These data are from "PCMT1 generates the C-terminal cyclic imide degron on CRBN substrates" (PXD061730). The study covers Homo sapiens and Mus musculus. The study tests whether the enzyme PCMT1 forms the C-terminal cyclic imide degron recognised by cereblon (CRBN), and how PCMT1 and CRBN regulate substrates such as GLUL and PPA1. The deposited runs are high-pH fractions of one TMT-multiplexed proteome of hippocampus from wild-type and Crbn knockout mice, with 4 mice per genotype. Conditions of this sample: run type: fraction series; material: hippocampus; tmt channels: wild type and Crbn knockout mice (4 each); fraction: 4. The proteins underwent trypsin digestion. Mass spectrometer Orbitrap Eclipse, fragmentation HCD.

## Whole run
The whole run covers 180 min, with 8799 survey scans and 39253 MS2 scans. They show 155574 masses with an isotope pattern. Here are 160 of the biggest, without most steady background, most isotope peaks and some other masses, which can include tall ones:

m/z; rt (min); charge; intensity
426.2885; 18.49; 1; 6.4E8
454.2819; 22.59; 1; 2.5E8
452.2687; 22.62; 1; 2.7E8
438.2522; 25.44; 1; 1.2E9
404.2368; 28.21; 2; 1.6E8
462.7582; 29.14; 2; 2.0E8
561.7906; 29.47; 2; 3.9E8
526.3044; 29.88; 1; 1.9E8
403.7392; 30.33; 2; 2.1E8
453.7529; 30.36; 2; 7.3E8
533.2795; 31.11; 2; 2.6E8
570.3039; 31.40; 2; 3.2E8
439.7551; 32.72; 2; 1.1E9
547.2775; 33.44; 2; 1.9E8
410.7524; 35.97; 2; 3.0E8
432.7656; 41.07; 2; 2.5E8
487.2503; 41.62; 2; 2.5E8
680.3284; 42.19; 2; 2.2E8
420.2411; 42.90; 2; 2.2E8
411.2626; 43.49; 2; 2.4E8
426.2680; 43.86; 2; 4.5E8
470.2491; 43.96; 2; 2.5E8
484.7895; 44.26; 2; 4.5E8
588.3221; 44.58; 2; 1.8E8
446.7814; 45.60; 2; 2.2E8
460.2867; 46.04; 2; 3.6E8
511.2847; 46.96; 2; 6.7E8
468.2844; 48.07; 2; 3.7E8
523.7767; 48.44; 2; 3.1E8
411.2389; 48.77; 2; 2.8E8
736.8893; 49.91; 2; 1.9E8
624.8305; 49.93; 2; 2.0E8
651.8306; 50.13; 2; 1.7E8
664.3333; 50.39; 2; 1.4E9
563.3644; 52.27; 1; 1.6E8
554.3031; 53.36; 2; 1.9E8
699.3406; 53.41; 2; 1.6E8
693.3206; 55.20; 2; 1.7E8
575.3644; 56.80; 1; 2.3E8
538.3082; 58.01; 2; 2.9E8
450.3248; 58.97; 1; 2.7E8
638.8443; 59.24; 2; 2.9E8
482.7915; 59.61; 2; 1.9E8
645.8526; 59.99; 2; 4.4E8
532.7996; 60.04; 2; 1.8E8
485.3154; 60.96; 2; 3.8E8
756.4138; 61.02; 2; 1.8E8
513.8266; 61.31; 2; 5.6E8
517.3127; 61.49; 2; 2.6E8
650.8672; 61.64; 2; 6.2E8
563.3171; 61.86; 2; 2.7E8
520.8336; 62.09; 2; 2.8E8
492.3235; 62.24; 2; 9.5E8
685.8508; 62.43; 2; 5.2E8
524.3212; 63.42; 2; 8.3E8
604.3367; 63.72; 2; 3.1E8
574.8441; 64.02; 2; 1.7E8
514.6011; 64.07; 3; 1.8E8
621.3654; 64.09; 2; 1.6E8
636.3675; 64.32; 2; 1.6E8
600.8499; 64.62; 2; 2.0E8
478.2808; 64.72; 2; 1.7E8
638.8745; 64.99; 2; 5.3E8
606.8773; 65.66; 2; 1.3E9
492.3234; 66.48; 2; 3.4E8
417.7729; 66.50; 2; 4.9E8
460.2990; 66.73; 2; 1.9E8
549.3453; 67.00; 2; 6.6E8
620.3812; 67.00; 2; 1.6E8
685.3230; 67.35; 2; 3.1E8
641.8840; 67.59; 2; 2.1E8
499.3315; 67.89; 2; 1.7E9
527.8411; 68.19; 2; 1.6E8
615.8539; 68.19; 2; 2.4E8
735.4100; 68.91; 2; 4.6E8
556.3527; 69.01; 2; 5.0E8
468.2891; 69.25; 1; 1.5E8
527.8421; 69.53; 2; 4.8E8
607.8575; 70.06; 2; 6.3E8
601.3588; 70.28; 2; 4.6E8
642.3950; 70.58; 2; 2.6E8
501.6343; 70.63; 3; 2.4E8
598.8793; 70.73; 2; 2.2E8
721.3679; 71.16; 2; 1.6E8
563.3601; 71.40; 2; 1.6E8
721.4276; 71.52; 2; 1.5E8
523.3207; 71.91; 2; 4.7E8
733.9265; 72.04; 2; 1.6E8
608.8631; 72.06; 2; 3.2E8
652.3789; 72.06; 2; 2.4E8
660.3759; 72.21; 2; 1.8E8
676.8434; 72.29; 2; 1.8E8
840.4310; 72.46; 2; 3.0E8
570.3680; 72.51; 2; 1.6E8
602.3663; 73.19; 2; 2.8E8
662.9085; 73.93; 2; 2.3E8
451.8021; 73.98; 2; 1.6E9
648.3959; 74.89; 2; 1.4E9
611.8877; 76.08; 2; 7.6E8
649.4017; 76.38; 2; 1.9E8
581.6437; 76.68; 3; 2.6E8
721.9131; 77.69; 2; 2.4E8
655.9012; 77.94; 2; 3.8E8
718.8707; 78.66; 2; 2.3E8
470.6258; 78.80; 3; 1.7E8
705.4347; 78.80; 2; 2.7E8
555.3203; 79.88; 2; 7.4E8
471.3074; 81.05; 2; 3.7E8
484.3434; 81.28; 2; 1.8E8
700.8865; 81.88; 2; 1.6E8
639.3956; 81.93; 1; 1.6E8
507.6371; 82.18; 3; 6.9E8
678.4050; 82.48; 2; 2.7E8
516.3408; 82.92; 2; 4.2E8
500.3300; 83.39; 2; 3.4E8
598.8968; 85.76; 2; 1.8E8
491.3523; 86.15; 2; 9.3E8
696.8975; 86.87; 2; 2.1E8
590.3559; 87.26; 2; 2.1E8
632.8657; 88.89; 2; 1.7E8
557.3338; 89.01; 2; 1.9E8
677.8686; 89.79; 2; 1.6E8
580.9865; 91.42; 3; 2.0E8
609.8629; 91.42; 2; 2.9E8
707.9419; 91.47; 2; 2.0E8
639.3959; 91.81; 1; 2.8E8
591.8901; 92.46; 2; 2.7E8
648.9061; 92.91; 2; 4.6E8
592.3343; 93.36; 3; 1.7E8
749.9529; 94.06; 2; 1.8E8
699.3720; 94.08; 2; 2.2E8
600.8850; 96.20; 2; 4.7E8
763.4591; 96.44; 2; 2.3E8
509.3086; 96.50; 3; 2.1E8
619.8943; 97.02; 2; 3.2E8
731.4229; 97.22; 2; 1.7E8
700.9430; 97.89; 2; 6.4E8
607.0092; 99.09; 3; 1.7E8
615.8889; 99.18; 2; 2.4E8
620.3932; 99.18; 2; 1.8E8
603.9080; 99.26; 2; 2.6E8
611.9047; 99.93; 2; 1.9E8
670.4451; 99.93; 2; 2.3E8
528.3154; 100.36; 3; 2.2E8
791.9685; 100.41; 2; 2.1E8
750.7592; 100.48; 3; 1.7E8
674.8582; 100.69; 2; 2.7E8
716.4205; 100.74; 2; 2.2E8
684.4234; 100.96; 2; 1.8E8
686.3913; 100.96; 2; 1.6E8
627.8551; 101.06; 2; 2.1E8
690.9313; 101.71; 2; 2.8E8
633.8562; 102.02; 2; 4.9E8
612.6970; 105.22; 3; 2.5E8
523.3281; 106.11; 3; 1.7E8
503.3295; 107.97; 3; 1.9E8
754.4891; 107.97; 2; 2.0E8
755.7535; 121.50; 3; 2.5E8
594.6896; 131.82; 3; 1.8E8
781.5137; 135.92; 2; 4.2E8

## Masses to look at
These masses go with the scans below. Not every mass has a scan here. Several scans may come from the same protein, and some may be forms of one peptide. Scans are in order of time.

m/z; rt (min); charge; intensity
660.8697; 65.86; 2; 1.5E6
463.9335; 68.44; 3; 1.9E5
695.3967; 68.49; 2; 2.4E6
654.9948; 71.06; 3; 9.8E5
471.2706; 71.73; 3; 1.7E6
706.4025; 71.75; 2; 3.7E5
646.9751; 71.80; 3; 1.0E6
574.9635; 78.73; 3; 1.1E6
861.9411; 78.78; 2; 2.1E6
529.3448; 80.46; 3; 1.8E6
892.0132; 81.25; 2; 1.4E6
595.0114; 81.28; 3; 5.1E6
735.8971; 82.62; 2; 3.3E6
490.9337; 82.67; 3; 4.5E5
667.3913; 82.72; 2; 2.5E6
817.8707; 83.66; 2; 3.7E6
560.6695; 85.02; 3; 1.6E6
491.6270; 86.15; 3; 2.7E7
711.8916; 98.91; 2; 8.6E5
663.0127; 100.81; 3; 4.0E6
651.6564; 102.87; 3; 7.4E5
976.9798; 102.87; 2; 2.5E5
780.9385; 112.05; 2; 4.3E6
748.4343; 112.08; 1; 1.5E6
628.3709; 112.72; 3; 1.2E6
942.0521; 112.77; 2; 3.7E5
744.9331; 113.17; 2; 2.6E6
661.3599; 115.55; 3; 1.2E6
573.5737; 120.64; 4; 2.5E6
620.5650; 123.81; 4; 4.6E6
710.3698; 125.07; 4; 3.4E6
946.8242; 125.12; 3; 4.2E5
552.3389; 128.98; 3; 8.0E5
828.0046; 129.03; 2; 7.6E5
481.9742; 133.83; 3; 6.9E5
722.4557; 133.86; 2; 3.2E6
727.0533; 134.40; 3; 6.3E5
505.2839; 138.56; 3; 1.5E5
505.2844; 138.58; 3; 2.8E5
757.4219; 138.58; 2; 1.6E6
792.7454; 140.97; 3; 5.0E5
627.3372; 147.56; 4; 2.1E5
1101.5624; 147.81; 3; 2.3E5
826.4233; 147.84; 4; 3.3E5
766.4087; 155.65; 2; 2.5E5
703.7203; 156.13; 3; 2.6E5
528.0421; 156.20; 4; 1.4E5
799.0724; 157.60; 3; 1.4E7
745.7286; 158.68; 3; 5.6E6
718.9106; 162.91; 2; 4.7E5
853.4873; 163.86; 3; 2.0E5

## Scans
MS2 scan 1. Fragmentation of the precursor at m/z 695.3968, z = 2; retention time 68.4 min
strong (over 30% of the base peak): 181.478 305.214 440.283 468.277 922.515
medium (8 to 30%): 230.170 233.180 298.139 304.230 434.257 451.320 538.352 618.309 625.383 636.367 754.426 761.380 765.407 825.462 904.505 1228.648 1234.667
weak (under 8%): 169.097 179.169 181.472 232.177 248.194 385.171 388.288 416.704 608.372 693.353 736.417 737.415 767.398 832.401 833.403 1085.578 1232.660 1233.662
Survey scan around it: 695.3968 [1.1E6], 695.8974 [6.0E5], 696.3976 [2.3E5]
Matches:
1. [+304.2071]-YPAESSK[+304.2071]: 0.99
Annotation: 169.097: int. PA; 298.139: int. PAE; 305.214: whole tag; 385.171: int. PAES; 440.283: a1+; 451.320: y1+; 468.277: b1+; 538.352: y2+; 608.372: a3+; 625.383: y3+; 636.367: b3+; 736.417: y4-H2O+; 737.415: a4+; 754.426: y4+; 765.407: b4+; 825.462: y5+; 904.505: y6-H2O+; 922.515: y6+

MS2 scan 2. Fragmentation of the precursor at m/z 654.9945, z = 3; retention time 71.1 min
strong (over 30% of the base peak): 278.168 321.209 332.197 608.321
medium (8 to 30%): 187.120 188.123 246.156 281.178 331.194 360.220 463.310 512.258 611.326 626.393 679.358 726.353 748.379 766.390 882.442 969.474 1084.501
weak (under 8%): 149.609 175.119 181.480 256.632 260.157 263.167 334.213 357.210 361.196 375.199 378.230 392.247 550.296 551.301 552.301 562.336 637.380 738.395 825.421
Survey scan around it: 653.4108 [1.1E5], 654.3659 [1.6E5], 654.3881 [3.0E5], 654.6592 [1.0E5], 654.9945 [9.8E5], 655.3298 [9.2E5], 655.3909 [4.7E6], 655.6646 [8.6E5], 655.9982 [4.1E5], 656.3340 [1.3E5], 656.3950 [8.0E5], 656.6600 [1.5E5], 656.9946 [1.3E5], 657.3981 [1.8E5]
Matches:
1. [+304.2071]-STDASLDSGVDVHEAR: 0.99
Annotation: 175.119: y1+; 246.156: y2+; 256.632: y4++; 375.199: y3+; 392.247: b1+; 512.258: y4+; 608.321: b3+; 611.326: y5+; 679.358: b4+; 726.353: y6+; 738.395: a5+; 748.379: b5-H2O+; 766.390: b5+; 825.421: y7+; 882.442: y8+; 969.474: y9+; 1084.501: y10+

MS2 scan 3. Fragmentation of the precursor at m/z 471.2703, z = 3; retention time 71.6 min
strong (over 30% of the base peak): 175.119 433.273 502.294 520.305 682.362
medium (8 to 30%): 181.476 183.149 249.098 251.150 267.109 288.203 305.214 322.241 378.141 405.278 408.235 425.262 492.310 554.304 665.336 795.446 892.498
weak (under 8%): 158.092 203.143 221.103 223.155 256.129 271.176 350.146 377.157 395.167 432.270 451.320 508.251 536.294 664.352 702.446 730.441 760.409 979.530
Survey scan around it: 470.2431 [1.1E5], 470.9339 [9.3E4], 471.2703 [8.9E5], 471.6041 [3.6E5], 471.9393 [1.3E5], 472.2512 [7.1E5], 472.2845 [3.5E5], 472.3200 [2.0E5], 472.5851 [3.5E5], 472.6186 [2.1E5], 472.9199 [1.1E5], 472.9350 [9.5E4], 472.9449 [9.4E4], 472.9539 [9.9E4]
Matches:
1. [+304.2071]-QSPLQEHLR: 0.99
Annotation: 158.092: y1-NH3+; 175.119: y1+; 223.155: int. HL-CO; 249.098: int. EH-H2O; 251.150: int. HL; 267.109: int. EH; 271.176: y2-NH3+; 288.203: y2+; 305.214: whole tag; 377.157: int. QEH-H2O; 395.167: int. QEH; 405.278: a1+; 408.235: y3-NH3+; 425.262: y3+; 433.273: b1+; 492.310: a2+; 502.294: b2-H2O+; 508.251: int. LQEH; 520.305: b2+; 536.294: y4-H2O+; 554.304: y4+; 664.352: y5-H2O+; 665.336: y5-NH3+; 682.362: y5+; 702.446: a4+; 730.441: b4+; 795.446: y6+; 892.498: y7+; 979.530: y8+

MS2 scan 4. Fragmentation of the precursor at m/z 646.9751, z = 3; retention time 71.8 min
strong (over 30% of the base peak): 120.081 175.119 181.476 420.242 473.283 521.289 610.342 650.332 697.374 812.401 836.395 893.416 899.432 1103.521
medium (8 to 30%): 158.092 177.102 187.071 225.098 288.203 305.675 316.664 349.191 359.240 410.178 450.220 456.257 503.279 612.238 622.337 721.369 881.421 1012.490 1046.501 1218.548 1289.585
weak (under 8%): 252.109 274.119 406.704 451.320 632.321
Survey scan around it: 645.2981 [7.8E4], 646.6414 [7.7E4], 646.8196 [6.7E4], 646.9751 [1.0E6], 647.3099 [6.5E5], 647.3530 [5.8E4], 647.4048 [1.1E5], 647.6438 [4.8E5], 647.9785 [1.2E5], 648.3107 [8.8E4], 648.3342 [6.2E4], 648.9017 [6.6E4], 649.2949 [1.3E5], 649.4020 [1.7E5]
Matches:
1. [+304.2071]-DTEAN[+0.9840]GFSDSHNALR: 0.99
Annotation: 120.081: imm. F; 158.092: y1-NH3+; 175.119: y1+; 187.071: int. AN[+0.9840]; 225.098: int. SH; 252.109: int. HN; 288.203: y2+; 305.675: y5++; 349.191: y6++; 359.240: y3+; 406.704: y7++; 410.178: int. SHNA; 420.242: b1+; 450.220: y8++; 456.257: y4-NH3+; 473.283: y4+; 503.279: b2-H2O+; 521.289: b2+; 610.342: y5+; 622.337: a3+; 632.321: b3-H2O+; 650.332: b3+; 697.374: y6+; 721.369: b4+; 812.401: y7+; 836.395: b5+; 881.421: y8-H2O+; 893.416: b6+; 899.432: y8+; 1046.501: y9+; 1103.521: y10+; 1218.548: y11+; 1289.585: y12+

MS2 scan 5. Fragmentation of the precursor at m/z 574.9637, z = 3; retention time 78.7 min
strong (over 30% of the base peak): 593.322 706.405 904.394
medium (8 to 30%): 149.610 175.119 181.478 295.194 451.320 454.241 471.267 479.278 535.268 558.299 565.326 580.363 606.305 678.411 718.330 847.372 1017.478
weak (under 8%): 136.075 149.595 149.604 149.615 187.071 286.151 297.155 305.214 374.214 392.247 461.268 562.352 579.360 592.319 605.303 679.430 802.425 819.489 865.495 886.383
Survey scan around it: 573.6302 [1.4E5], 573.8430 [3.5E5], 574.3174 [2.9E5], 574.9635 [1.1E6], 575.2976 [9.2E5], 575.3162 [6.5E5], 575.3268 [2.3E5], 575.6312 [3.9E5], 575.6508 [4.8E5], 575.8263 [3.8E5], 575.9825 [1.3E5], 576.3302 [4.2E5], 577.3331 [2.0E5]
Matches:
1. [+304.2071]-SSNLLGEC[+57.0215]SPAQR: 0.99
Annotation: 175.119: y1+; 187.071: int. GE; 286.151: y2-NH3+; 297.155: int. PAQ; 305.214: whole tag; 374.214: y3+; 392.247: b1+; 454.241: y4-NH3+; 461.268: b2-H2O+; 471.267: y4+; 479.278: b2+; 558.299: y5+; 565.326: a3+; 593.322: b3+; 678.411: a4+; 706.405: b4+; 718.330: y6+; 819.489: b5+; 847.372: y7+; 886.383: y8-H2O+; 904.394: y8+; 1017.478: y9+

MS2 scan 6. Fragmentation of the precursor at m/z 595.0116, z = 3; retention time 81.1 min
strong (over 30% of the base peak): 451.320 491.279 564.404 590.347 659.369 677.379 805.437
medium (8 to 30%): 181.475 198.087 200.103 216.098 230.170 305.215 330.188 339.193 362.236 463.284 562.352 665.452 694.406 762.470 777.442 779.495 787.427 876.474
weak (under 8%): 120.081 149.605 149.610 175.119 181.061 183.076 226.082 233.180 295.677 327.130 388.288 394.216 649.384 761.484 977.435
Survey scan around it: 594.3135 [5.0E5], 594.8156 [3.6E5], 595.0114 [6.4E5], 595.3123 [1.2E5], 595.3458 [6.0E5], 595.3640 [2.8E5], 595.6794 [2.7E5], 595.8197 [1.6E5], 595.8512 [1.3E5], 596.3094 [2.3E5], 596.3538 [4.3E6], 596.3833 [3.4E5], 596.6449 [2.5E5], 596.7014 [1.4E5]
Matches:
1. [+304.2071]-GEVSQAQNTLK[+304.2071]: 0.99
Annotation: 198.087: int. SQ-H2O; 200.103: int. QA; 216.098: int. SQ; 305.215: whole tag; 362.236: b1+; 451.320: y1+; 463.284: a2+; 491.279: b2+; 562.352: a3+; 564.404: y2+; 590.347: b3+; 649.384: a4+; 659.369: b4-H2O+; 665.452: y3+; 677.379: b4+; 761.484: y4-H2O+; 762.470: y4-NH3+; 777.442: a5+; 779.495: y4+; 787.427: b5-H2O+; 805.437: b5+; 876.474: b6+

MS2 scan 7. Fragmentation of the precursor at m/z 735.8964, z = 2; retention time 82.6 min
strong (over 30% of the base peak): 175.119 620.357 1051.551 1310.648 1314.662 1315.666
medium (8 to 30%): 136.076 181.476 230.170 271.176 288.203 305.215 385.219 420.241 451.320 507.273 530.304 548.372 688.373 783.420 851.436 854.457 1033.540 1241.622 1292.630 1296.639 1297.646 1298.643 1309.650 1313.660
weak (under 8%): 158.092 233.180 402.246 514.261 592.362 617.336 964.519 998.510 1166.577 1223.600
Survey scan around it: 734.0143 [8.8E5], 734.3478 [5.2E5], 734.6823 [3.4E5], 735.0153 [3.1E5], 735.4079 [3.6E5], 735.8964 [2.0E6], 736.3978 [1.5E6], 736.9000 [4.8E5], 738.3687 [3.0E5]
Matches:
1. [+304.2071]-DSLYASGANLR: 0.99
Annotation: 136.076: imm. Y; 158.092: y1-NH3+; 175.119: y1+; 271.176: y2-NH3+; 288.203: y2+; 305.215: whole tag; 385.219: y3-NH3+; 402.246: y3+; 420.241: b1+; 507.273: b2+; 530.304: y5+; 592.362: a3+; 617.336: y6+; 620.357: b3+; 688.373: y7+; 783.420: b4+; 851.436: y8+; 854.457: b5+; 964.519: y9+; 998.510: b7+; 1033.540: y10-H2O+; 1051.551: y10+

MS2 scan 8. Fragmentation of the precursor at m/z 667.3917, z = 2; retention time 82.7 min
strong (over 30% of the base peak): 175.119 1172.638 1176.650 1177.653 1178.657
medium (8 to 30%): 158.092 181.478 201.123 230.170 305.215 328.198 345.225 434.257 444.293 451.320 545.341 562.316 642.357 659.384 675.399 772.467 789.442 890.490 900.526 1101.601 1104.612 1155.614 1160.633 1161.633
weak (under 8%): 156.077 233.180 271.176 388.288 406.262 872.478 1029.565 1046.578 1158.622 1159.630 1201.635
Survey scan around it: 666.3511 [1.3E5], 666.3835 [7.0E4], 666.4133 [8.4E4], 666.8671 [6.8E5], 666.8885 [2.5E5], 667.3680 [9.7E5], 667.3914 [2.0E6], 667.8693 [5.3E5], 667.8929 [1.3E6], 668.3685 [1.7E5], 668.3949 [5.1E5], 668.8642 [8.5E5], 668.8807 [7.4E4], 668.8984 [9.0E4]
Matches:
1. [+304.2071]-EQLNTVGLR: 0.99
Annotation: 158.092: y1-NH3+; 175.119: y1+; 271.176: y2-NH3+; 305.215: whole tag; 328.198: y3-NH3+; 345.225: y3+; 406.262: a1+; 434.257: b1+; 444.293: y4+; 545.341: y5+; 562.316: b2+; 642.357: y6-NH3+; 659.384: y6+; 675.399: b3+; 772.467: y7+; 789.442: b4+; 872.478: b5-H2O+; 890.490: b5+; 900.526: y8+; 1046.578: b7+

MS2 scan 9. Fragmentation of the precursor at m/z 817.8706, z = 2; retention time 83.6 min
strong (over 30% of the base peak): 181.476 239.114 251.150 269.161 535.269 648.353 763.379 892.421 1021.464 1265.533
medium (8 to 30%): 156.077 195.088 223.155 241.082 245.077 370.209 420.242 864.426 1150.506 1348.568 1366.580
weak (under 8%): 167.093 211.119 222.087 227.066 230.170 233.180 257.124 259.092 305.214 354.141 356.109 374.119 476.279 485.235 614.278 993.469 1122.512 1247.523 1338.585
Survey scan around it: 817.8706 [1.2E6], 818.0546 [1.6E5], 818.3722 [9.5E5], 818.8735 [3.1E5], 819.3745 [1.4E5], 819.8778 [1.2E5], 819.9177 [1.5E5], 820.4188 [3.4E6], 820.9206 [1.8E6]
Matches:
1. [+304.2071]-DDLDEEEDTHL: 0.99
Annotation: 211.119: int. TH-CO; 227.066: int. DE-H2O; 239.114: int. TH; 241.082: int. EE-H2O; 245.077: int. DE; 251.150: y2-H2O+; 259.092: int. EE; 269.161: y2+; 305.214: whole tag; 354.141: int. DTH; 356.109: int. DEE-H2O; 370.209: y3+; 374.119: int. DEE; 420.242: b1+; 485.235: y4+; 535.269: b2+; 614.278: y5+; 648.353: b3+; 763.379: b4+; 864.426: a5+; 892.421: b5+; 993.469: a6+; 1021.464: b6+; 1122.512: a7+; 1150.506: b7+; 1247.523: b8-H2O+; 1265.533: b8+; 1338.585: a9+; 1348.568: b9-H2O+; 1366.580: b9+

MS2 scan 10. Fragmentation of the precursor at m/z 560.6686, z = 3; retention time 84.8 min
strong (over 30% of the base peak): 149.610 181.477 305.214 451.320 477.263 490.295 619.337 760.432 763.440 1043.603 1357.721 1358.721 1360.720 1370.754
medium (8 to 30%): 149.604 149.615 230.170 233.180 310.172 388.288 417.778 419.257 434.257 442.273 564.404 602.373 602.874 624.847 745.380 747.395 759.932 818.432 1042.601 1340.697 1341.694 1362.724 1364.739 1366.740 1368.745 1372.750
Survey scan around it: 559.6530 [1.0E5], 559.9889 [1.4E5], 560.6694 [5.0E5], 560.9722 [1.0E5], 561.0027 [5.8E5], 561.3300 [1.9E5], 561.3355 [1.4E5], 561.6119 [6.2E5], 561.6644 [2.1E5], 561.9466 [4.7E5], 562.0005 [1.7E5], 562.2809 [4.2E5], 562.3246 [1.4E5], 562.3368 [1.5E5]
Matches:
1. [+304.2071]-GDERPLSAVK[+304.2071]: 0.60
Annotation: 305.214: whole tag; 451.320: y1+; 477.263: b2+; 602.373: y8++; 602.874: y8++ M+1; 745.380: b4-NH3+

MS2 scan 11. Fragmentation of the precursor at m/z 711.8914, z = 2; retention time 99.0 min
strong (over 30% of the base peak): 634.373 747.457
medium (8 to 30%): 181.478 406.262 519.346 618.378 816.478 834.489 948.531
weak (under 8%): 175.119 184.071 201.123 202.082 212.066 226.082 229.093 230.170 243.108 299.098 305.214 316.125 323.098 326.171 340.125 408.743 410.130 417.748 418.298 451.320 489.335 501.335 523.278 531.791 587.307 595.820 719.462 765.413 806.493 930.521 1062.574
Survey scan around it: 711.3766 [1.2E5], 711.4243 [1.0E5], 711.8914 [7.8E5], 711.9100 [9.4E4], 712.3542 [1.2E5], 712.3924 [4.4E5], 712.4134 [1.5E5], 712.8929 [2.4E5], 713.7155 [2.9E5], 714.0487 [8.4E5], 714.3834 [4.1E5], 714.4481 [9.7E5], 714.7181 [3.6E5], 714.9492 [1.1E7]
Matches:
1. [+304.2071]-TLDLSNNQLT: 0.99
Annotation: 184.071: int. SN-H2O; 201.123: int. LS; 202.082: int. SN; 229.093: int. NN; 243.108: int. NQ; 305.214: whole tag; 316.125: int. SNN; 406.262: b1+; 501.335: b2-H2O+; 519.346: b2+; 634.373: b3+; 719.462: a4+; 747.457: b4+; 806.493: a5+; 816.478: b5-H2O+; 834.489: b5+; 930.521: b6-H2O+; 948.531: b6+; 1062.574: b7+

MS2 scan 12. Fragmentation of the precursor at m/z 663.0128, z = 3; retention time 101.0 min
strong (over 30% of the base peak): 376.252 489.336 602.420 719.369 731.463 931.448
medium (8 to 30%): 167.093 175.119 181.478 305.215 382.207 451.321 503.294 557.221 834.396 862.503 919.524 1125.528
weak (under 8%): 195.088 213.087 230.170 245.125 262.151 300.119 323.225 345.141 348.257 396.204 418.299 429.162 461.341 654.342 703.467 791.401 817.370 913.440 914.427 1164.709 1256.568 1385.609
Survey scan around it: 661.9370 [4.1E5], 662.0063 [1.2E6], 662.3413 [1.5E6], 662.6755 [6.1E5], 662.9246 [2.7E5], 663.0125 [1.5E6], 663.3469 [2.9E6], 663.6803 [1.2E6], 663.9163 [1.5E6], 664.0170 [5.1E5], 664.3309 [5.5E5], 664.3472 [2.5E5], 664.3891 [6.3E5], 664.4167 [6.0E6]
Matches:
1. [+304.2071]-ALLEMGHPDSEQISR: 0.99
Annotation: 167.093: int. GH-CO; 175.119: y1+; 195.088: int. GH; 213.087: int. PD; 245.125: y2-NH3+; 262.151: y2+; 300.119: int. PDS; 305.215: whole tag; 345.141: int. SEQ; 348.257: a1+; 376.252: b1+; 429.162: int. PDSE; 461.341: a2+; 489.336: b2+; 503.294: y4+; 557.221: int. PDSEQ; 602.420: b3+; 703.467: a4+; 719.369: y6+; 731.463: b4+; 817.370: y7-NH3+; 834.396: y7+; 862.503: b5+; 913.440: y8-H2O+; 914.427: y8-NH3+; 919.524: b6+; 931.448: y8+; 1125.528: y10+; 1256.568: y11+; 1385.609: y12+

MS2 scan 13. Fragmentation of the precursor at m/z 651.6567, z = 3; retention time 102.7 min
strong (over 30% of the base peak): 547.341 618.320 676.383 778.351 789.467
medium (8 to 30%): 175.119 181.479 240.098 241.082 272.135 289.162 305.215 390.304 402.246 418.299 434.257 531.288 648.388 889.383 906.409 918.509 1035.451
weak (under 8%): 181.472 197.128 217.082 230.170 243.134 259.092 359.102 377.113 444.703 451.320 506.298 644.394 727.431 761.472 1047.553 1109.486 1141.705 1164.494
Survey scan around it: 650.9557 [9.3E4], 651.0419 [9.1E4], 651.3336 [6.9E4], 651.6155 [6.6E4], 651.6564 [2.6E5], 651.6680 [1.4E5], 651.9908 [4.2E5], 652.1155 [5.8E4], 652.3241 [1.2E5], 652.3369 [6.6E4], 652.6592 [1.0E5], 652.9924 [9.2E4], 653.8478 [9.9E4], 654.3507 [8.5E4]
Matches:
1. [+304.2071]-IEELEEQC[+57.0215]SEINR: 0.99
Annotation: 175.119: y1+; 217.082: int. SE; 241.082: int. EE-H2O; 243.134: int. EL; 259.092: int. EE; 272.135: y2-NH3+; 289.162: y2+; 305.215: whole tag; 359.102: int. C[+57.0215]SE-H2O; 377.113: int. C[+57.0215]SE; 390.304: a1+; 402.246: y3+; 418.299: b1+; 444.703: y7-H2O++; 531.288: y4+; 547.341: b2+; 618.320: y5+; 648.388: a3+; 676.383: b3+; 761.472: a4+; 778.351: y6+; 789.467: b4+; 889.383: y7-NH3+; 906.409: y7+; 918.509: b5+; 1035.451: y8+; 1047.553: b6+; 1164.494: y9+

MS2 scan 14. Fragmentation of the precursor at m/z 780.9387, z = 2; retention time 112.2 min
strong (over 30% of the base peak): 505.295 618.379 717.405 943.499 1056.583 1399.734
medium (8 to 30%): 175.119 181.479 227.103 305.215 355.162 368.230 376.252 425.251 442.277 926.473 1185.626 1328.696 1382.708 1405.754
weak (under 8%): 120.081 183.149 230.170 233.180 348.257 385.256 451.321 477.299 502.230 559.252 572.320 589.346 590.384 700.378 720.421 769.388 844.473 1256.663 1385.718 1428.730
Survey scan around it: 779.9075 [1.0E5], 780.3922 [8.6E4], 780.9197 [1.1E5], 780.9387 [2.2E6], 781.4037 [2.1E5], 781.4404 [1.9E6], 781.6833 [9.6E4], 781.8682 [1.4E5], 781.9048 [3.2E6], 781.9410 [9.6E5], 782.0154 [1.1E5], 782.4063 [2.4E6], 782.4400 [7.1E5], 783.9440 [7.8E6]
Matches:
1. [+304.2071]-AEIPEQFGPIR: 0.99
Annotation: 120.081: imm. F; 175.119: y1+; 227.103: int. PE; 305.215: whole tag; 348.257: a1+; 355.162: int. PEQ; 368.230: y3-NH3+; 376.252: b1+; 385.256: y3+; 425.251: y4-NH3+; 442.277: y4+; 477.299: a2+; 502.230: int. PEQF; 505.295: b2+; 559.252: int. PEQFG; 572.320: y5-NH3+; 589.346: y5+; 590.384: a3+; 618.379: b3+; 700.378: y6-NH3+; 717.405: y6+; 844.473: b5+; 926.473: y8-NH3+; 943.499: y8+; 1056.583: y9+; 1185.626: y10+

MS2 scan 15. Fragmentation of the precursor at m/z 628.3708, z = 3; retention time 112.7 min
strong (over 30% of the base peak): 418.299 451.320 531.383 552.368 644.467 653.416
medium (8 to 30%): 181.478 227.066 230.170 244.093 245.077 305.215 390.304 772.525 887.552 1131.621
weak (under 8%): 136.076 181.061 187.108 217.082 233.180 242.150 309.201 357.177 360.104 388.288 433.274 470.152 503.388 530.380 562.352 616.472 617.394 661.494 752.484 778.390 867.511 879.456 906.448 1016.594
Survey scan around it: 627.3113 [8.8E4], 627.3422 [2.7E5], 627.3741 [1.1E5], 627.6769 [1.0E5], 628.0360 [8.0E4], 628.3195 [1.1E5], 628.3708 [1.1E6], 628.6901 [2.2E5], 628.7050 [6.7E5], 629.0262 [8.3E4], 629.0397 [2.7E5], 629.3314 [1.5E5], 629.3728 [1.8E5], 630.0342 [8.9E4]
Matches:
1. [+304.2071]-IILQDEDVTTK[+304.2071]: 0.99
Annotation: 217.082: int. DE-CO; 227.066: int. DE-H2O; 242.150: int. LQ; 244.093: int. QD; 245.077: int. DE; 305.215: whole tag; 357.177: int. LQD; 360.104: int. DED; 390.304: a1+; 418.299: b1+; 451.320: y1+; 503.388: a2+; 531.383: b2+; 552.368: y2+; 616.472: a3+; 644.467: b3+; 653.416: y3+; 752.484: y4+; 772.525: b4+; 867.511: y5+; 887.552: b5+; 1016.594: b6+; 1131.621: b7+

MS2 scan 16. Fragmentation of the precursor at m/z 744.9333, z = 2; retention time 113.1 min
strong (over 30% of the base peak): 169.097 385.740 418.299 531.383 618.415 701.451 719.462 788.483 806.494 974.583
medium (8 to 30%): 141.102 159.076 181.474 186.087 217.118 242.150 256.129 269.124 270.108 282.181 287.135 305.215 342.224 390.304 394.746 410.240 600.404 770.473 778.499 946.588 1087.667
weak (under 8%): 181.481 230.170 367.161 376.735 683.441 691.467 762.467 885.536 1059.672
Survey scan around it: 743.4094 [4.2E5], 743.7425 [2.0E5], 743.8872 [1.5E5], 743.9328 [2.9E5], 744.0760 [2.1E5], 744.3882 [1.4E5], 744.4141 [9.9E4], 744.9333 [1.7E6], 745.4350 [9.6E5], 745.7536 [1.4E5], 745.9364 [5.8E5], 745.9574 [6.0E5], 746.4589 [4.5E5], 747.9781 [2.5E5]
Matches:
1. [+304.2071]-LLSTSPALQGTP: 0.99
Annotation: 141.102: int. PA-CO; 159.076: int. GT; 169.097: int. PA; 186.087: int. QG; 217.118: y2+; 242.150: int. LQ; 256.129: y3-H2O+; 269.124: int. QGT-H2O; 282.181: int. PAL; 287.135: int. QGT; 305.215: whole tag; 390.304: a1+; 410.240: int. PALQ; 418.299: b1+; 531.383: b2+; 600.404: b3-H2O+; 618.415: b3+; 691.467: a4+; 701.451: b4-H2O+; 719.462: b4+; 778.499: a5+; 788.483: b5-H2O+; 806.494: b5+; 885.536: b6-H2O+; 946.588: a7+; 974.583: b7+; 1059.672: a8+; 1087.667: b8+

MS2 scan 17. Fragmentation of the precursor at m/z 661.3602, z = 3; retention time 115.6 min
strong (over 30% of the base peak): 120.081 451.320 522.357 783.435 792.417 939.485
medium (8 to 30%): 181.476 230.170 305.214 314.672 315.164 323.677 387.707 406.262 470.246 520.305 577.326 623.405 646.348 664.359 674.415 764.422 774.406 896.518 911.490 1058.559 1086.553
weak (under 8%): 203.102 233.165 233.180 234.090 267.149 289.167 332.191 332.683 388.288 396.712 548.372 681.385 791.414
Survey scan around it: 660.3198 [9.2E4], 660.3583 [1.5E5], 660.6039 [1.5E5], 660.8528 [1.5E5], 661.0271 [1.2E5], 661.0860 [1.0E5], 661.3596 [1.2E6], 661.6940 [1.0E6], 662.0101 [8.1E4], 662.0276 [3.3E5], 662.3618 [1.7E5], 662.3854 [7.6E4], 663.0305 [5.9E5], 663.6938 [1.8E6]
Matches:
1. [+304.2071]-TNGSQFFIC[+57.0215]TAK[+304.2071]: 0.99
Annotation: 120.081: imm. F; 305.214: whole tag; 406.262: b1+; 451.320: y1+; 520.305: b2+; 522.357: y2+; 577.326: b3+; 623.405: y3+; 646.348: b4-H2O+; 664.359: b4+; 764.422: a5+; 774.406: b5-H2O+; 783.435: y4+; 792.417: b5+; 896.518: y5+; 911.490: a6+; 939.485: b6+; 1058.559: a7+; 1086.553: b7+

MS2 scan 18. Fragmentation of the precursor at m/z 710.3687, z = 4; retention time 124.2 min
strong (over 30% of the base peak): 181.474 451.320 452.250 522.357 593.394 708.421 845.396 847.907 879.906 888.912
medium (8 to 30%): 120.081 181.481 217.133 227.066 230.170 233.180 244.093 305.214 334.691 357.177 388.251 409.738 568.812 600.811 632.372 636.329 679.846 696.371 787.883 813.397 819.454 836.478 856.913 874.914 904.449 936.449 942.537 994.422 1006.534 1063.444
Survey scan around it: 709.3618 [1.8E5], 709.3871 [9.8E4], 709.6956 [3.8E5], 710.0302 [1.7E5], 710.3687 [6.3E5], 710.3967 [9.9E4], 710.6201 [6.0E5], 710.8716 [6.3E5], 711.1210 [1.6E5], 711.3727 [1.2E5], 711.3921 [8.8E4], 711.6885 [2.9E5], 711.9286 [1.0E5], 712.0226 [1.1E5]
Matches:
1. [+304.2071]-M[+15.9949]PFPVNHGASSEDSLLQDAAK[+304.2071]: 0.99
Annotation: 120.081: imm. F; 244.093: int. QD; 305.214: whole tag; 357.177: int. LQD; 409.738: y5-H2O++; 451.320: y1+; 452.250: b1+; 522.357: y2+; 593.394: y3+; 600.811: b8++; 632.372: b3-CH4SO+; 636.329: b9++; 679.846: b10++; 696.371: b3+; 708.421: y4+; 787.883: b12++; 819.454: y5-NH3+; 836.478: y5+; 845.396: b13++; 879.906: b14-H2O++; 888.912: b14++; 936.449: b15-H2O++; 942.537: b6-CH4SO+; 1006.534: b6+

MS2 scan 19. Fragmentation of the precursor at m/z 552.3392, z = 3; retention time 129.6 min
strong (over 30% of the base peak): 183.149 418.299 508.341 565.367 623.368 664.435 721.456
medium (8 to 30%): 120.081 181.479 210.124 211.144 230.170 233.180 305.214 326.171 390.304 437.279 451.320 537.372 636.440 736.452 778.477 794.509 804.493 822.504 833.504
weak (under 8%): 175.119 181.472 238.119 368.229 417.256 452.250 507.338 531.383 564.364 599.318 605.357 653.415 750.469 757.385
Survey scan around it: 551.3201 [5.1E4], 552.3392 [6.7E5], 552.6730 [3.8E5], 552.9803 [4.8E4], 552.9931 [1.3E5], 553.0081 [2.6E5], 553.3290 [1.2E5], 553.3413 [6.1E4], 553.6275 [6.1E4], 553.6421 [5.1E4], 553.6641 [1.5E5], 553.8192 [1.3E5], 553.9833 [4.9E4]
Matches:
1. [+304.2071]-LFVGTPIDGK[+304.2071]: 0.99
Annotation: 120.081: imm. F; 183.149: int. PI-CO; 211.144: int. PI; 305.214: whole tag; 326.171: int. PID; 390.304: a1+; 417.256: y5++; 418.299: b1+; 451.320: y1+; 508.341: y2+; 537.372: a2+; 565.367: b2+; 605.357: y3-H2O+; 623.368: y3+; 636.440: a3+; 664.435: b3+; 721.456: b4+; 736.452: y4+; 794.509: a5+; 804.493: b5-H2O+; 822.504: b5+; 833.504: y5+

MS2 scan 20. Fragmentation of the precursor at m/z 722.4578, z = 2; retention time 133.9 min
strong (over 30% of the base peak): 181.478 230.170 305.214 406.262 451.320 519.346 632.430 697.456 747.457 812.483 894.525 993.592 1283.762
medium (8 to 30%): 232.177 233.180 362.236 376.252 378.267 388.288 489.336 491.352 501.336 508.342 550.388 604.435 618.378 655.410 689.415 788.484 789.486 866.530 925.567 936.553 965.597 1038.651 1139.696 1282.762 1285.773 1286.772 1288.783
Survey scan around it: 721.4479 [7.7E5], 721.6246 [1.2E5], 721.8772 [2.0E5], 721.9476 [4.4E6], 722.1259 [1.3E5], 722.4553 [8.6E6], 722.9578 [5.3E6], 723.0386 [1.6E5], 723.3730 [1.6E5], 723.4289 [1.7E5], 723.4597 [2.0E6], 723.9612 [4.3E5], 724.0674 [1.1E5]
Matches:
1. [+304.2071]-TLIDFVK[+304.2071]: 0.99
Annotation: 305.214: whole tag; 378.267: a1+; 406.262: b1+; 451.320: y1+; 491.352: a2+; 501.336: b2-H2O+; 519.346: b2+; 550.388: y2+; 604.435: a3+; 632.430: b3+; 697.456: y3+; 747.457: b4+; 812.483: y4+; 866.530: a5+; 894.525: b5+; 925.567: y5+; 965.597: a6+; 993.592: b6+; 1038.651: y6+
Further peaks fit a co-eluting peptide: [+304.2071]-ALEAVFGK[+304.2071], charge 2, m/z 721.95; its peaks: 489.336: b2+; 508.342: y2+; 618.378: b3+; 655.410: y3+; 689.415: b4+; 788.484: b5+

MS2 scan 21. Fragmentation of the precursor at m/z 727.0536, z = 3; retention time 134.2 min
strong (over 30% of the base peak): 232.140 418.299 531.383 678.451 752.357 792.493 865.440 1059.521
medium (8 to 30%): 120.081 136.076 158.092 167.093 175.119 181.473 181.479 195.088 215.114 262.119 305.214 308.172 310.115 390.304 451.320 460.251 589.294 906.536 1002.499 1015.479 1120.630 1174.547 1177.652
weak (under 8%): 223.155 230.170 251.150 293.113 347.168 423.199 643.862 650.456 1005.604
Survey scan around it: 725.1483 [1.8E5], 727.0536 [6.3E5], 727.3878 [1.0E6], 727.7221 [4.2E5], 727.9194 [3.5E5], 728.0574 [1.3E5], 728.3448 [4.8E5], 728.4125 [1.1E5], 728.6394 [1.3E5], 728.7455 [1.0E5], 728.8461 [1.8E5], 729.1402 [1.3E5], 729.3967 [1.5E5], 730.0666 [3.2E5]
Matches:
1. [+304.2071]-ILFNNVDGHLYELDGR: 0.99
Annotation: 120.081: imm. F; 136.076: imm. Y; 158.092: y1-NH3+; 167.093: int. GH-CO; 175.119: y1+; 195.088: int. GH; 215.114: y2-NH3+; 223.155: int. HL-CO; 232.140: y2+; 251.150: int. HL; 262.119: int. FN; 293.113: int. YE; 305.214: whole tag; 308.172: int. GHL; 310.115: int. DGH; 347.168: y3+; 390.304: a1+; 418.299: b1+; 423.199: int. DGHL; 460.251: y4+; 531.383: b2+; 589.294: y5+; 650.456: a3+; 678.451: b3+; 752.357: y6+; 792.493: b4+; 865.440: y7+; 906.536: b5+; 1002.499: y8+; 1005.604: b6+; 1059.521: y9+; 1120.630: b7+; 1174.547: y10+; 1177.652: b8+

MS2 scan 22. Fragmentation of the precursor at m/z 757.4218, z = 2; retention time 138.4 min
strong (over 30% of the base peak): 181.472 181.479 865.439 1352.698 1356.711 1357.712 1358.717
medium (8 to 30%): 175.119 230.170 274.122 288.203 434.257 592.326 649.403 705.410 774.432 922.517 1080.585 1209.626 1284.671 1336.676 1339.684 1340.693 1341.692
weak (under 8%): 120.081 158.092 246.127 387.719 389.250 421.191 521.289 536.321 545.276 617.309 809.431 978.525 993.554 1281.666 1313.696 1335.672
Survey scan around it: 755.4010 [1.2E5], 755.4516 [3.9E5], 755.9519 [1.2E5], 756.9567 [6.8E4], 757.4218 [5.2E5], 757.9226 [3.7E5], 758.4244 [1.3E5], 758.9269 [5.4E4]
Matches:
1. [+304.2071]-ESALC[+57.0215]LFTLR: 0.99
Annotation: 120.081: imm. F; 158.092: y1-NH3+; 175.119: y1+; 288.203: y2+; 389.250: y3+; 421.191: int. C[+57.0215]LF; 434.257: b1+; 521.289: b2+; 536.321: y4+; 592.326: b3+; 649.403: y5+; 705.410: b4+; 809.431: y6+; 865.439: b5+; 922.517: y7+; 978.525: b6+; 993.554: y8+; 1080.585: y9+

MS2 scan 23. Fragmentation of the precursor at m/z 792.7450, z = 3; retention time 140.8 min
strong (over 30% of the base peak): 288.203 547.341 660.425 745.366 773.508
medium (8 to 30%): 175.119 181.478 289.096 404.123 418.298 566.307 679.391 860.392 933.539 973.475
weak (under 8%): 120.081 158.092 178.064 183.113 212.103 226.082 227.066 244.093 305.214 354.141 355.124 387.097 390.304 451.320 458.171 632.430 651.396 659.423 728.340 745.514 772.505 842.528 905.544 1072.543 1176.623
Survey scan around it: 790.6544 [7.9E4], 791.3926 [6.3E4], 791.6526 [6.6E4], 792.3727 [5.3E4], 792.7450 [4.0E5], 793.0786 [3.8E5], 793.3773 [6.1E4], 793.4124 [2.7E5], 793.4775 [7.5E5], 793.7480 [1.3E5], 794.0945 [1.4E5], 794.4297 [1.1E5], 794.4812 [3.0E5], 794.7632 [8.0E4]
Matches:
1. [+304.2071]-IELLC[+57.0215]QDQVLDPNMDLR: 0.99
Annotation: 158.092: y1-NH3+; 175.119: y1+; 212.103: int. PN; 244.093: int. QD; 288.203: y2+; 289.096: int. C[+57.0215]Q; 305.214: whole tag; 390.304: a1+; 404.123: int. C[+57.0215]QD; 418.298: b1+; 458.171: int. DPNM; 547.341: b2+; 632.430: a3+; 660.425: b3+; 728.340: y6-NH3+; 745.366: y6+; 745.514: a4+; 773.508: b4+; 860.392: y7+; 905.544: a5+; 933.539: b5+; 973.475: y8+; 1072.543: y9+; 1176.623: b7+

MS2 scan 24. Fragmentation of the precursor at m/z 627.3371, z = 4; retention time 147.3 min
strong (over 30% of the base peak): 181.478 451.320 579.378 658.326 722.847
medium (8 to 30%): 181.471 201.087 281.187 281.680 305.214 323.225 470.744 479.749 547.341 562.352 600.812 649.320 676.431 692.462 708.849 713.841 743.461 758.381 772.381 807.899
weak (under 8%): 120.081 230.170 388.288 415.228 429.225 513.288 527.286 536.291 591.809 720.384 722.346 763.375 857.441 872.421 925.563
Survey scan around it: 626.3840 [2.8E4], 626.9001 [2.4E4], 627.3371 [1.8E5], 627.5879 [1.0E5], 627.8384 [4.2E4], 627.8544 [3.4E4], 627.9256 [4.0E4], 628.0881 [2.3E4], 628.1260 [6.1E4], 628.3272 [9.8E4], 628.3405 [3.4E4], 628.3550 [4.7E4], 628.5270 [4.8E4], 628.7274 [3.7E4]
Matches:
1. [+304.2071]-ESQAHTLEDEVAEALQK[+304.2071]: 0.99
Annotation: 201.087: int. AE; 281.680: y2-NH3++; 305.214: whole tag; 429.225: b5++; 451.320: y1+; 470.744: b6-H2O++; 479.749: b6++; 527.286: b7-H2O++; 536.291: b7++; 562.352: y2-NH3+; 579.378: y2+; 591.809: b8-H2O++; 600.812: b8++; 649.320: b9-H2O++; 658.326: b9++; 692.462: y3+; 713.841: b10-H2O++; 720.384: b4+; 722.847: b10++; 763.375: b11-H2O++; 772.381: b11++; 807.899: b12++; 857.441: b5+; 872.421: b13++

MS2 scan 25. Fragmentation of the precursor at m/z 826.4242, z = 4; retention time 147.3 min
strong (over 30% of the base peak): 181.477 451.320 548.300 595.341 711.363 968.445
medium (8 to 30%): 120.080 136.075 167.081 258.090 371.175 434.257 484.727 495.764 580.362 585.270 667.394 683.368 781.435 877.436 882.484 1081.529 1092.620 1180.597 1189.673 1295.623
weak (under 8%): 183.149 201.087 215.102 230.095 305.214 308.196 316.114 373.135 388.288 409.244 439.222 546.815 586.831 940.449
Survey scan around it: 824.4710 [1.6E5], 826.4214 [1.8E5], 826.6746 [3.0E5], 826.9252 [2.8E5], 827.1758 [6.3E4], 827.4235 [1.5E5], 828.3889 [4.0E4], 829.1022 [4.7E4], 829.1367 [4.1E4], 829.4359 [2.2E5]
Matches:
1. [+304.2071]-ENYPC[+57.0215]LVDAEGDVISFPPITNSEK[+304.2071]: 0.99
Annotation: 120.080: imm. F; 136.075: imm. Y; 201.087: int. AE; 215.102: int. VD; 230.095: int. PC[+57.0215]-CO; 258.090: int. PC[+57.0215]; 305.214: whole tag; 308.196: int. PPI; 316.114: int. DAE; 371.175: int. PC[+57.0215]L; 373.135: int. DAEG; 409.244: int. PPIT; 434.257: b1+; 451.320: y1+; 546.815: y7++; 548.300: b2+; 580.362: y2+; 585.270: int. PC[+57.0215]LVD; 586.831: y8-NH3++; 595.341: y8++; 667.394: y3+; 683.368: a3+; 711.363: b3+; 781.435: y4+; 882.484: y5+; 940.449: a5+; 968.445: b5+; 1081.529: b6+; 1092.620: y7+; 1180.597: b7+; 1189.673: y8+; 1295.623: b8+

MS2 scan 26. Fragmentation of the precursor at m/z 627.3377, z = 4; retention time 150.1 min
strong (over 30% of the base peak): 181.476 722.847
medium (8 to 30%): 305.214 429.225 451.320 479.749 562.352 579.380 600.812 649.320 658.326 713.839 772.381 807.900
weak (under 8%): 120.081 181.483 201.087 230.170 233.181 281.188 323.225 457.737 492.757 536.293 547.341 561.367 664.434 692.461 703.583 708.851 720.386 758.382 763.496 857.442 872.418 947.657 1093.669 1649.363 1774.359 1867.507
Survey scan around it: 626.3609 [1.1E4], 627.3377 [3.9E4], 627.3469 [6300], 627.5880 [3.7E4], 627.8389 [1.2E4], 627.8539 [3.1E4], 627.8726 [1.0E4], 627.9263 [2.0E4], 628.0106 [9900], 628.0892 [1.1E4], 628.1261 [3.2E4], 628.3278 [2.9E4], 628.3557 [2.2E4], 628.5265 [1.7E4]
The same precursor as scan 24, but 3 min later. The peaks in common include scan 24's b9++, b10++, b11++, b12++, b13++, y1+, y2+ and y3+.
Matches:
1. [+304.2071]-ESQAHTLEDEVAEALQK[+304.2071]: 0.99
Annotation: 201.087: int. AE; 305.214: whole tag; 429.225: b5++; 451.320: y1+; 479.749: b6++; 536.293: b7++; 561.367: y2-H2O+; 562.352: y2-NH3+; 579.380: y2+; 600.812: b8++; 649.320: b9-H2O++; 658.326: b9++; 692.461: y3+; 713.839: b10-H2O++; 720.386: b4+; 722.847: b10++; 763.496: y4+; 772.381: b11++; 807.900: b12++; 857.442: b5+; 872.418: b13++

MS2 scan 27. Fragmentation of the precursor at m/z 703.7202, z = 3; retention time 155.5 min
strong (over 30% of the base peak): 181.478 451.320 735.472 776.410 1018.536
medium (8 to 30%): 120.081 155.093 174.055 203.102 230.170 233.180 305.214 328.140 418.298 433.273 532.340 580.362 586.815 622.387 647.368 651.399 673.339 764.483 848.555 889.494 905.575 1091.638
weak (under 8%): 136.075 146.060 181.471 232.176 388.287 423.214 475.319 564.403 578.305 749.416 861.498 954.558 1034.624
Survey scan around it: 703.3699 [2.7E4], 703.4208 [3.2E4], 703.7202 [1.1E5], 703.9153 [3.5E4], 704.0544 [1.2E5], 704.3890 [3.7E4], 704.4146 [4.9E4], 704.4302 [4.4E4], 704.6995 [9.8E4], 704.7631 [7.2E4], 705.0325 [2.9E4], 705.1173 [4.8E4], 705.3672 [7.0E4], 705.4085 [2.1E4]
Matches:
1. [+304.2071]-QVDELEHW[+3.9949]IAEK[+304.2071]: 0.90
Annotation: 305.214: whole tag; 328.140: int. HW[+3.9949]; 433.273: b1+; 451.320: y1+; 532.340: b2+; 578.305: b7++; 580.362: y2+; 647.368: b3+; 651.399: y3+; 673.339: b8++; 764.483: y4+; 776.410: b4+; 861.498: a5+; 889.494: b5+; 954.558: y5+; 1018.536: b6+

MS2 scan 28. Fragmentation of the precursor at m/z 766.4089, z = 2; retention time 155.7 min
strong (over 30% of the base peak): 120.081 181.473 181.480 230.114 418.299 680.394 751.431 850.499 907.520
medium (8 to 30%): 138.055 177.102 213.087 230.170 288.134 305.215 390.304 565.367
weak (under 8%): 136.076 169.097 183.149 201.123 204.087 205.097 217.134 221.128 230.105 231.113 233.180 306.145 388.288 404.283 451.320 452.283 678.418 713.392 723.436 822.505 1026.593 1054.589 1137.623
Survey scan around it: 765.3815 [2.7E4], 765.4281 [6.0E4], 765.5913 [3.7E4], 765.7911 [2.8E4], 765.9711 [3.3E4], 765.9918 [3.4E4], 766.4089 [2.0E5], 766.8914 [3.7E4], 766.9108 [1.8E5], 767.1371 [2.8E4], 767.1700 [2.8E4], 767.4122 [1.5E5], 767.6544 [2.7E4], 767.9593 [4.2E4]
Matches:
1. [+304.2071]-IFDAVGFTFPN: 0.99
Annotation: 120.081: imm. F; 177.102: int. GF-CO; 205.097: int. GF; 213.087: y2-NH3+; 230.114: y2+; 288.134: int. GFT-H2O; 305.215: whole tag; 306.145: int. GFT; 390.304: a1+; 418.299: b1+; 565.367: b2+; 680.394: b3+; 723.436: a4+; 751.431: b4+; 822.505: a5+; 850.499: b5+; 907.520: b6+; 1026.593: a7+; 1054.589: b7+; 1137.623: b8-H2O+

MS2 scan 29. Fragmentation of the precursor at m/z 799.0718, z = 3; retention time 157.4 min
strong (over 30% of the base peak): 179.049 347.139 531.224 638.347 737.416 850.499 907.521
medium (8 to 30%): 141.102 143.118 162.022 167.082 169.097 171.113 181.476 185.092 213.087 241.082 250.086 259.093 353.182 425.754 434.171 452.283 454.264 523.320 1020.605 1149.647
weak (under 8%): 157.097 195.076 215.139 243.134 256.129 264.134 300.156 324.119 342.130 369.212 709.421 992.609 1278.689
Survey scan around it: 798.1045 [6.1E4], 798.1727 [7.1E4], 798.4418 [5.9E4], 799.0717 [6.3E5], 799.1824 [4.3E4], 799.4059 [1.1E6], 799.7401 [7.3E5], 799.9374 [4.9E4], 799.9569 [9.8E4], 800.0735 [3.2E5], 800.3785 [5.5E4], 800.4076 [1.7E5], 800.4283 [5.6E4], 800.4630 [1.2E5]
Matches:
1. [+304.2071]-FADVLGLEEETLGSVPSPAC[+57.0215]: 0.99
Annotation: 141.102: int. PA-CO; 143.118: int. LG-CO; 157.097: int. PS-CO; 167.082: int. PS-H2O; 169.097: int. PA; 171.113: int. LG; 179.049: y1+; 185.092: int. PS; 215.139: int. TL; 241.082: int. EE-H2O; 243.134: int. LE; 250.086: y2+; 256.129: int. SPA; 259.093: int. EE; 300.156: int. GLE; 347.139: y3+; 353.182: int. PSPA; 434.171: y4+; 452.283: b1+; 523.320: b2+; 531.224: y5+; 638.347: b3+; 709.421: a4+; 737.416: b4+; 850.499: b5+; 907.521: b6+; 992.609: a7+; 1020.605: b7+; 1149.647: b8+; 1278.689: b9+

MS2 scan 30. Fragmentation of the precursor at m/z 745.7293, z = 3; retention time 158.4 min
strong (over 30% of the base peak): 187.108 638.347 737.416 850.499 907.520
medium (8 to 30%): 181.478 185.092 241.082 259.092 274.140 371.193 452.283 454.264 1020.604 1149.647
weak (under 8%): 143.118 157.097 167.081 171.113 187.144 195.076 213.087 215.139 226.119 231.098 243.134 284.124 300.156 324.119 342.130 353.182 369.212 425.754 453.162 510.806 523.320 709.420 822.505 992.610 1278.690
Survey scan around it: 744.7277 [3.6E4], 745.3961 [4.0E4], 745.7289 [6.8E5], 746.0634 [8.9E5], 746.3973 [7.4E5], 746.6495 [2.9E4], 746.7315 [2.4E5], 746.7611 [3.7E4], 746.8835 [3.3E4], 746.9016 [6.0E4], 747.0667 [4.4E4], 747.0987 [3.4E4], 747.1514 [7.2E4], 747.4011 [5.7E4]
Compared with scan 29, the neutral mass is about 160.03 Da lighter. The peaks in common include that scan's b2+, b3+, b4+, b5+, b6+, b7+, b8+ and b9+. Moved by the same mass: scan 29's y3+ to 187.108 (y2+ here), y4+ to 274.140 (y3+ here), y5+ to 371.193 (y4+ here).
Matches:
1. [+304.2071]-FADVLGLEEETLGSVPSPA: 0.99
Annotation: 143.118: int. LG-CO; 157.097: int. PS-CO; 167.081: int. PS-H2O; 171.113: int. LG; 185.092: int. PS; 187.108: y2+; 187.144: int. TL-CO; 213.087: int. ET-H2O; 215.139: int. TL; 231.098: int. ET; 241.082: int. EE-H2O; 243.134: int. LE; 259.092: int. EE; 274.140: y3+; 300.156: int. GLE; 353.182: y4-H2O+; 371.193: y4+; 452.283: b1+; 523.320: b2+; 638.347: b3+; 709.420: a4+; 737.416: b4+; 822.505: a5+; 850.499: b5+; 907.520: b6+; 992.610: a7+; 1020.604: b7+; 1149.647: b8+; 1278.690: b9+

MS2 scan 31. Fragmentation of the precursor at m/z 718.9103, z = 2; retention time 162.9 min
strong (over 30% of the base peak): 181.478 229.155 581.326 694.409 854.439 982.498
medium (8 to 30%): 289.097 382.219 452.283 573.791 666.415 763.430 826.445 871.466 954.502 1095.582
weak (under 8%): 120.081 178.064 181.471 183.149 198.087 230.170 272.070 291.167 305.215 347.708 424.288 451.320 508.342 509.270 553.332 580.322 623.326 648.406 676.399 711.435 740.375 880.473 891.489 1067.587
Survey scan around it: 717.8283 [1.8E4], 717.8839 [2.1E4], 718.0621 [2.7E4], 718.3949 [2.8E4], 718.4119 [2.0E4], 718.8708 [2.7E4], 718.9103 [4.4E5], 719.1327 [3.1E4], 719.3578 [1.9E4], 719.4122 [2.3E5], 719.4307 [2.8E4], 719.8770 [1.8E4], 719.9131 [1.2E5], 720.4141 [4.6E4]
Matches:
1. [+304.2071]-FELC[+57.0215]QLLPL: 0.99
Annotation: 120.081: imm. F; 229.155: y2+; 289.097: int. C[+57.0215]Q; 305.215: whole tag; 424.288: a1+; 452.283: b1+; 553.332: a2+; 581.326: b2+; 666.415: a3+; 676.399: b3-H2O+; 694.409: b3+; 826.445: a4+; 854.439: b4+; 954.502: a5+; 982.498: b5+; 1067.587: a6+; 1095.582: b6+

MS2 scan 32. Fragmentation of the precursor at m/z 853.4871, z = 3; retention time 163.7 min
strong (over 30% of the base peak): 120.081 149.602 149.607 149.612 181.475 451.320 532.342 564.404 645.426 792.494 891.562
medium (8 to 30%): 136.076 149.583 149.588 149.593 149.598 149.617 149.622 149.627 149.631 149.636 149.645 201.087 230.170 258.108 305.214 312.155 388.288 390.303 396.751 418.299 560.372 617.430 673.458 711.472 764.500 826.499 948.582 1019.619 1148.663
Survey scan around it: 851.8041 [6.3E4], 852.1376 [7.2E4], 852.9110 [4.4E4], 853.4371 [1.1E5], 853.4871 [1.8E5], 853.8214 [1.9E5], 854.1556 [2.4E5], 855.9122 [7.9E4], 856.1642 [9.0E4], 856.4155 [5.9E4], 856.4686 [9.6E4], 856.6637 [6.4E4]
Matches:
1. [+304.2071]-INLFVGAEQLTNQDFLK[+304.2071]: 0.99
Annotation: 120.081: imm. F; 201.087: int. AE; 258.108: int. EQ; 305.214: whole tag; 390.303: a1+; 418.299: b1+; 451.320: y1+; 532.342: b2+; 564.404: y2+; 617.430: a3+; 645.426: b3+; 711.472: y3+; 764.500: a4+; 792.494: b4+; 826.499: y4+; 891.562: b5+; 948.582: b6+; 1019.619: b7+; 1148.663: b8+

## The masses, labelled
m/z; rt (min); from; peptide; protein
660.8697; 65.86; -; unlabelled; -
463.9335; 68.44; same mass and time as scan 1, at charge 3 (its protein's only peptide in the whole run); [+304.2071]-YPAESSK[+304.2071]; Ecpas (rests on one peptide)
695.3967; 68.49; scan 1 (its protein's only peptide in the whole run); [+304.2071]-YPAESSK[+304.2071]; Ecpas (rests on one peptide)
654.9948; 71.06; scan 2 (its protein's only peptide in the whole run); [+304.2071]-STDASLDSGVDVHEAR; Fam171a2 (rests on one peptide)
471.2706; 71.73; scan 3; [+304.2071]-QSPLQEHLR; Commd4
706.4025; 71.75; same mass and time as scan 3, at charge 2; [+304.2071]-QSPLQEHLR; Commd4
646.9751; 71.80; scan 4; [+304.2071]-DTEAN[+0.9840]GFSDSHNALR; Nup210
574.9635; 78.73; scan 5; [+304.2071]-SSNLLGEC[+57.0215]SPAQR; Nup210
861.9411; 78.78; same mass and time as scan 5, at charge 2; [+304.2071]-SSNLLGEC[+57.0215]SPAQR; Nup210
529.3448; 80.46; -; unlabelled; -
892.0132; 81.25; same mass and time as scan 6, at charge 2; [+304.2071]-GEVSQAQNTLK[+304.2071]; Eea1
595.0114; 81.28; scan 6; [+304.2071]-GEVSQAQNTLK[+304.2071]; Eea1
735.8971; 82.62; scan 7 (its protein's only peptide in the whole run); [+304.2071]-DSLYASGANLR; Adgrl1 (rests on one peptide)
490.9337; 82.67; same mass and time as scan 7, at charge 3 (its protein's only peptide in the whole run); [+304.2071]-DSLYASGANLR; Adgrl1 (rests on one peptide)
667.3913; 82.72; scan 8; [+304.2071]-EQLNTVGLR; Tbk1
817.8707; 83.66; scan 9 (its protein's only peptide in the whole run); [+304.2071]-DDLDEEEDTHL; Podxl (rests on one peptide)
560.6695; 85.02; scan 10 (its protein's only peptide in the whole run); [+304.2071]-GDERPLSAVK[+304.2071] (uncertain); Brd8, if the peptide is right (rests on one peptide)
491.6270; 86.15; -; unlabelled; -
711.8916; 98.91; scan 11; [+304.2071]-TLDLSNNQLT; Lrrc47
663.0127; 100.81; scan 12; [+304.2071]-ALLEMGHPDSEQISR; Sptbn4
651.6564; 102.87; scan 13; [+304.2071]-IEELEEQC[+57.0215]SEINR; Homer2
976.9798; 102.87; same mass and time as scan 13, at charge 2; [+304.2071]-IEELEEQC[+57.0215]SEINR; Homer2
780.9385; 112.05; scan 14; [+304.2071]-AEIPEQFGPIR; Eml1
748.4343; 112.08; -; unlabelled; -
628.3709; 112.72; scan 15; [+304.2071]-IILQDEDVTTK[+304.2071]; Plxna1 (or a close relative)
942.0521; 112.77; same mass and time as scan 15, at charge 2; [+304.2071]-IILQDEDVTTK[+304.2071]; Plxna1 (or a close relative)
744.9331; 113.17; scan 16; [+304.2071]-LLSTSPALQGTP; Ncdn
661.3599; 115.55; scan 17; [+304.2071]-TNGSQFFIC[+57.0215]TAK[+304.2071]; Ppia (or a close relative)
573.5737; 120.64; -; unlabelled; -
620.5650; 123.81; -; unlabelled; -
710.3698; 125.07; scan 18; [+304.2071]-M[+15.9949]PFPVNHGASSEDSLLQDAAK[+304.2071]; Uchl1
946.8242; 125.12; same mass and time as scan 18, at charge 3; [+304.2071]-M[+15.9949]PFPVNHGASSEDSLLQDAAK[+304.2071]; Uchl1
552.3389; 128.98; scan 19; [+304.2071]-LFVGTPIDGK[+304.2071]; Plxna1
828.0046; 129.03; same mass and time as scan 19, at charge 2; [+304.2071]-LFVGTPIDGK[+304.2071]; Plxna1
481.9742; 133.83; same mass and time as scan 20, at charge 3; [+304.2071]-TLIDFVK[+304.2071]; Scg3
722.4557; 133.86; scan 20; [+304.2071]-TLIDFVK[+304.2071]; Scg3
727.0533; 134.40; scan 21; [+304.2071]-ILFNNVDGHLYELDGR; Uchl1
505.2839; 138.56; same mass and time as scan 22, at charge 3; [+304.2071]-ESALC[+57.0215]LFTLR; Plxna1
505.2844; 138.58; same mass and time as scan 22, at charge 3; [+304.2071]-ESALC[+57.0215]LFTLR; Plxna1
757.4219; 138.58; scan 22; [+304.2071]-ESALC[+57.0215]LFTLR; Plxna1
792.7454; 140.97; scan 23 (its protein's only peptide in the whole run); [+304.2071]-IELLC[+57.0215]QDQVLDPNMDLR; Wdr48 (rests on one peptide)
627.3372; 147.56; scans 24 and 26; [+304.2071]-ESQAHTLEDEVAEALQK[+304.2071]; Scg3
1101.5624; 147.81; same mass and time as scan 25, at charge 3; [+304.2071]-ENYPC[+57.0215]LVDAEGDVISFPPITNSEK[+304.2071]; Lrrc47
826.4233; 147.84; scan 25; [+304.2071]-ENYPC[+57.0215]LVDAEGDVISFPPITNSEK[+304.2071]; Lrrc47
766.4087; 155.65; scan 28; [+304.2071]-IFDAVGFTFPN; Ncdn
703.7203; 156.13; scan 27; [+304.2071]-QVDELEHW[+3.9949]IAEK[+304.2071]; Sptbn4
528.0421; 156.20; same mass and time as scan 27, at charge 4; [+304.2071]-QVDELEHW[+3.9949]IAEK[+304.2071]; Sptbn4
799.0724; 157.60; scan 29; [+304.2071]-FADVLGLEEETLGSVPSPAC[+57.0215]; Uchl1
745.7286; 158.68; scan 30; [+304.2071]-FADVLGLEEETLGSVPSPA; Uchl1
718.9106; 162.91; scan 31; [+304.2071]-FELC[+57.0215]QLLPL; Ncdn
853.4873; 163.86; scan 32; [+304.2071]-INLFVGAEQLTNQDFLK[+304.2071]; Cacna2d3

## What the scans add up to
- Scans 4 and 5: 2 peptides of Nuclear pore membrane glycoprotein 210 (Nup210, Q9QY81). These scans cover residues 164-178 and 1585-1597 of its 1886 residues.
- Scans 11 and 25: 2 peptides of Leucine-rich repeat-containing protein 47 (Lrrc47, Q505F5). These scans cover residues 208-217 and 445-468 of its 581 residues.
- Scans 12 and 27: 2 peptides of Spectrin beta chain (Sptbn4, Q8VIE5). These scans cover residues 1682-1696 and 1731-1742 of its 2561 residues.
- Scans 15, 19 and 22: 3 peptides of Plexin-A1 (Plxna1, P70206). These scans cover residues 183-192, 352-361 and 1564-1574 of its 1894 residues. 1 of the peptides could also come from a close relative.
- Scans 16, 28 and 31: 3 peptides of Neurochondrin (Ncdn, Q9Z0E0). These scans cover residues 76-86, 238-246 and 579-590 of its 729 residues.
- Scans 18, 21, 29 and 30: 4 peptides of Ubiquitin carboxyl-terminal hydrolase isozyme L1 (Uchl1, Q9R0P9). These scans cover residues 28-47 and 163-199 of its 223 residues.
- Scans 20, 24 and 26: 2 peptides of Secretogranin-3 (Scg3, P47867). These scans cover residues 186-202 and 308-314 of its 471 residues.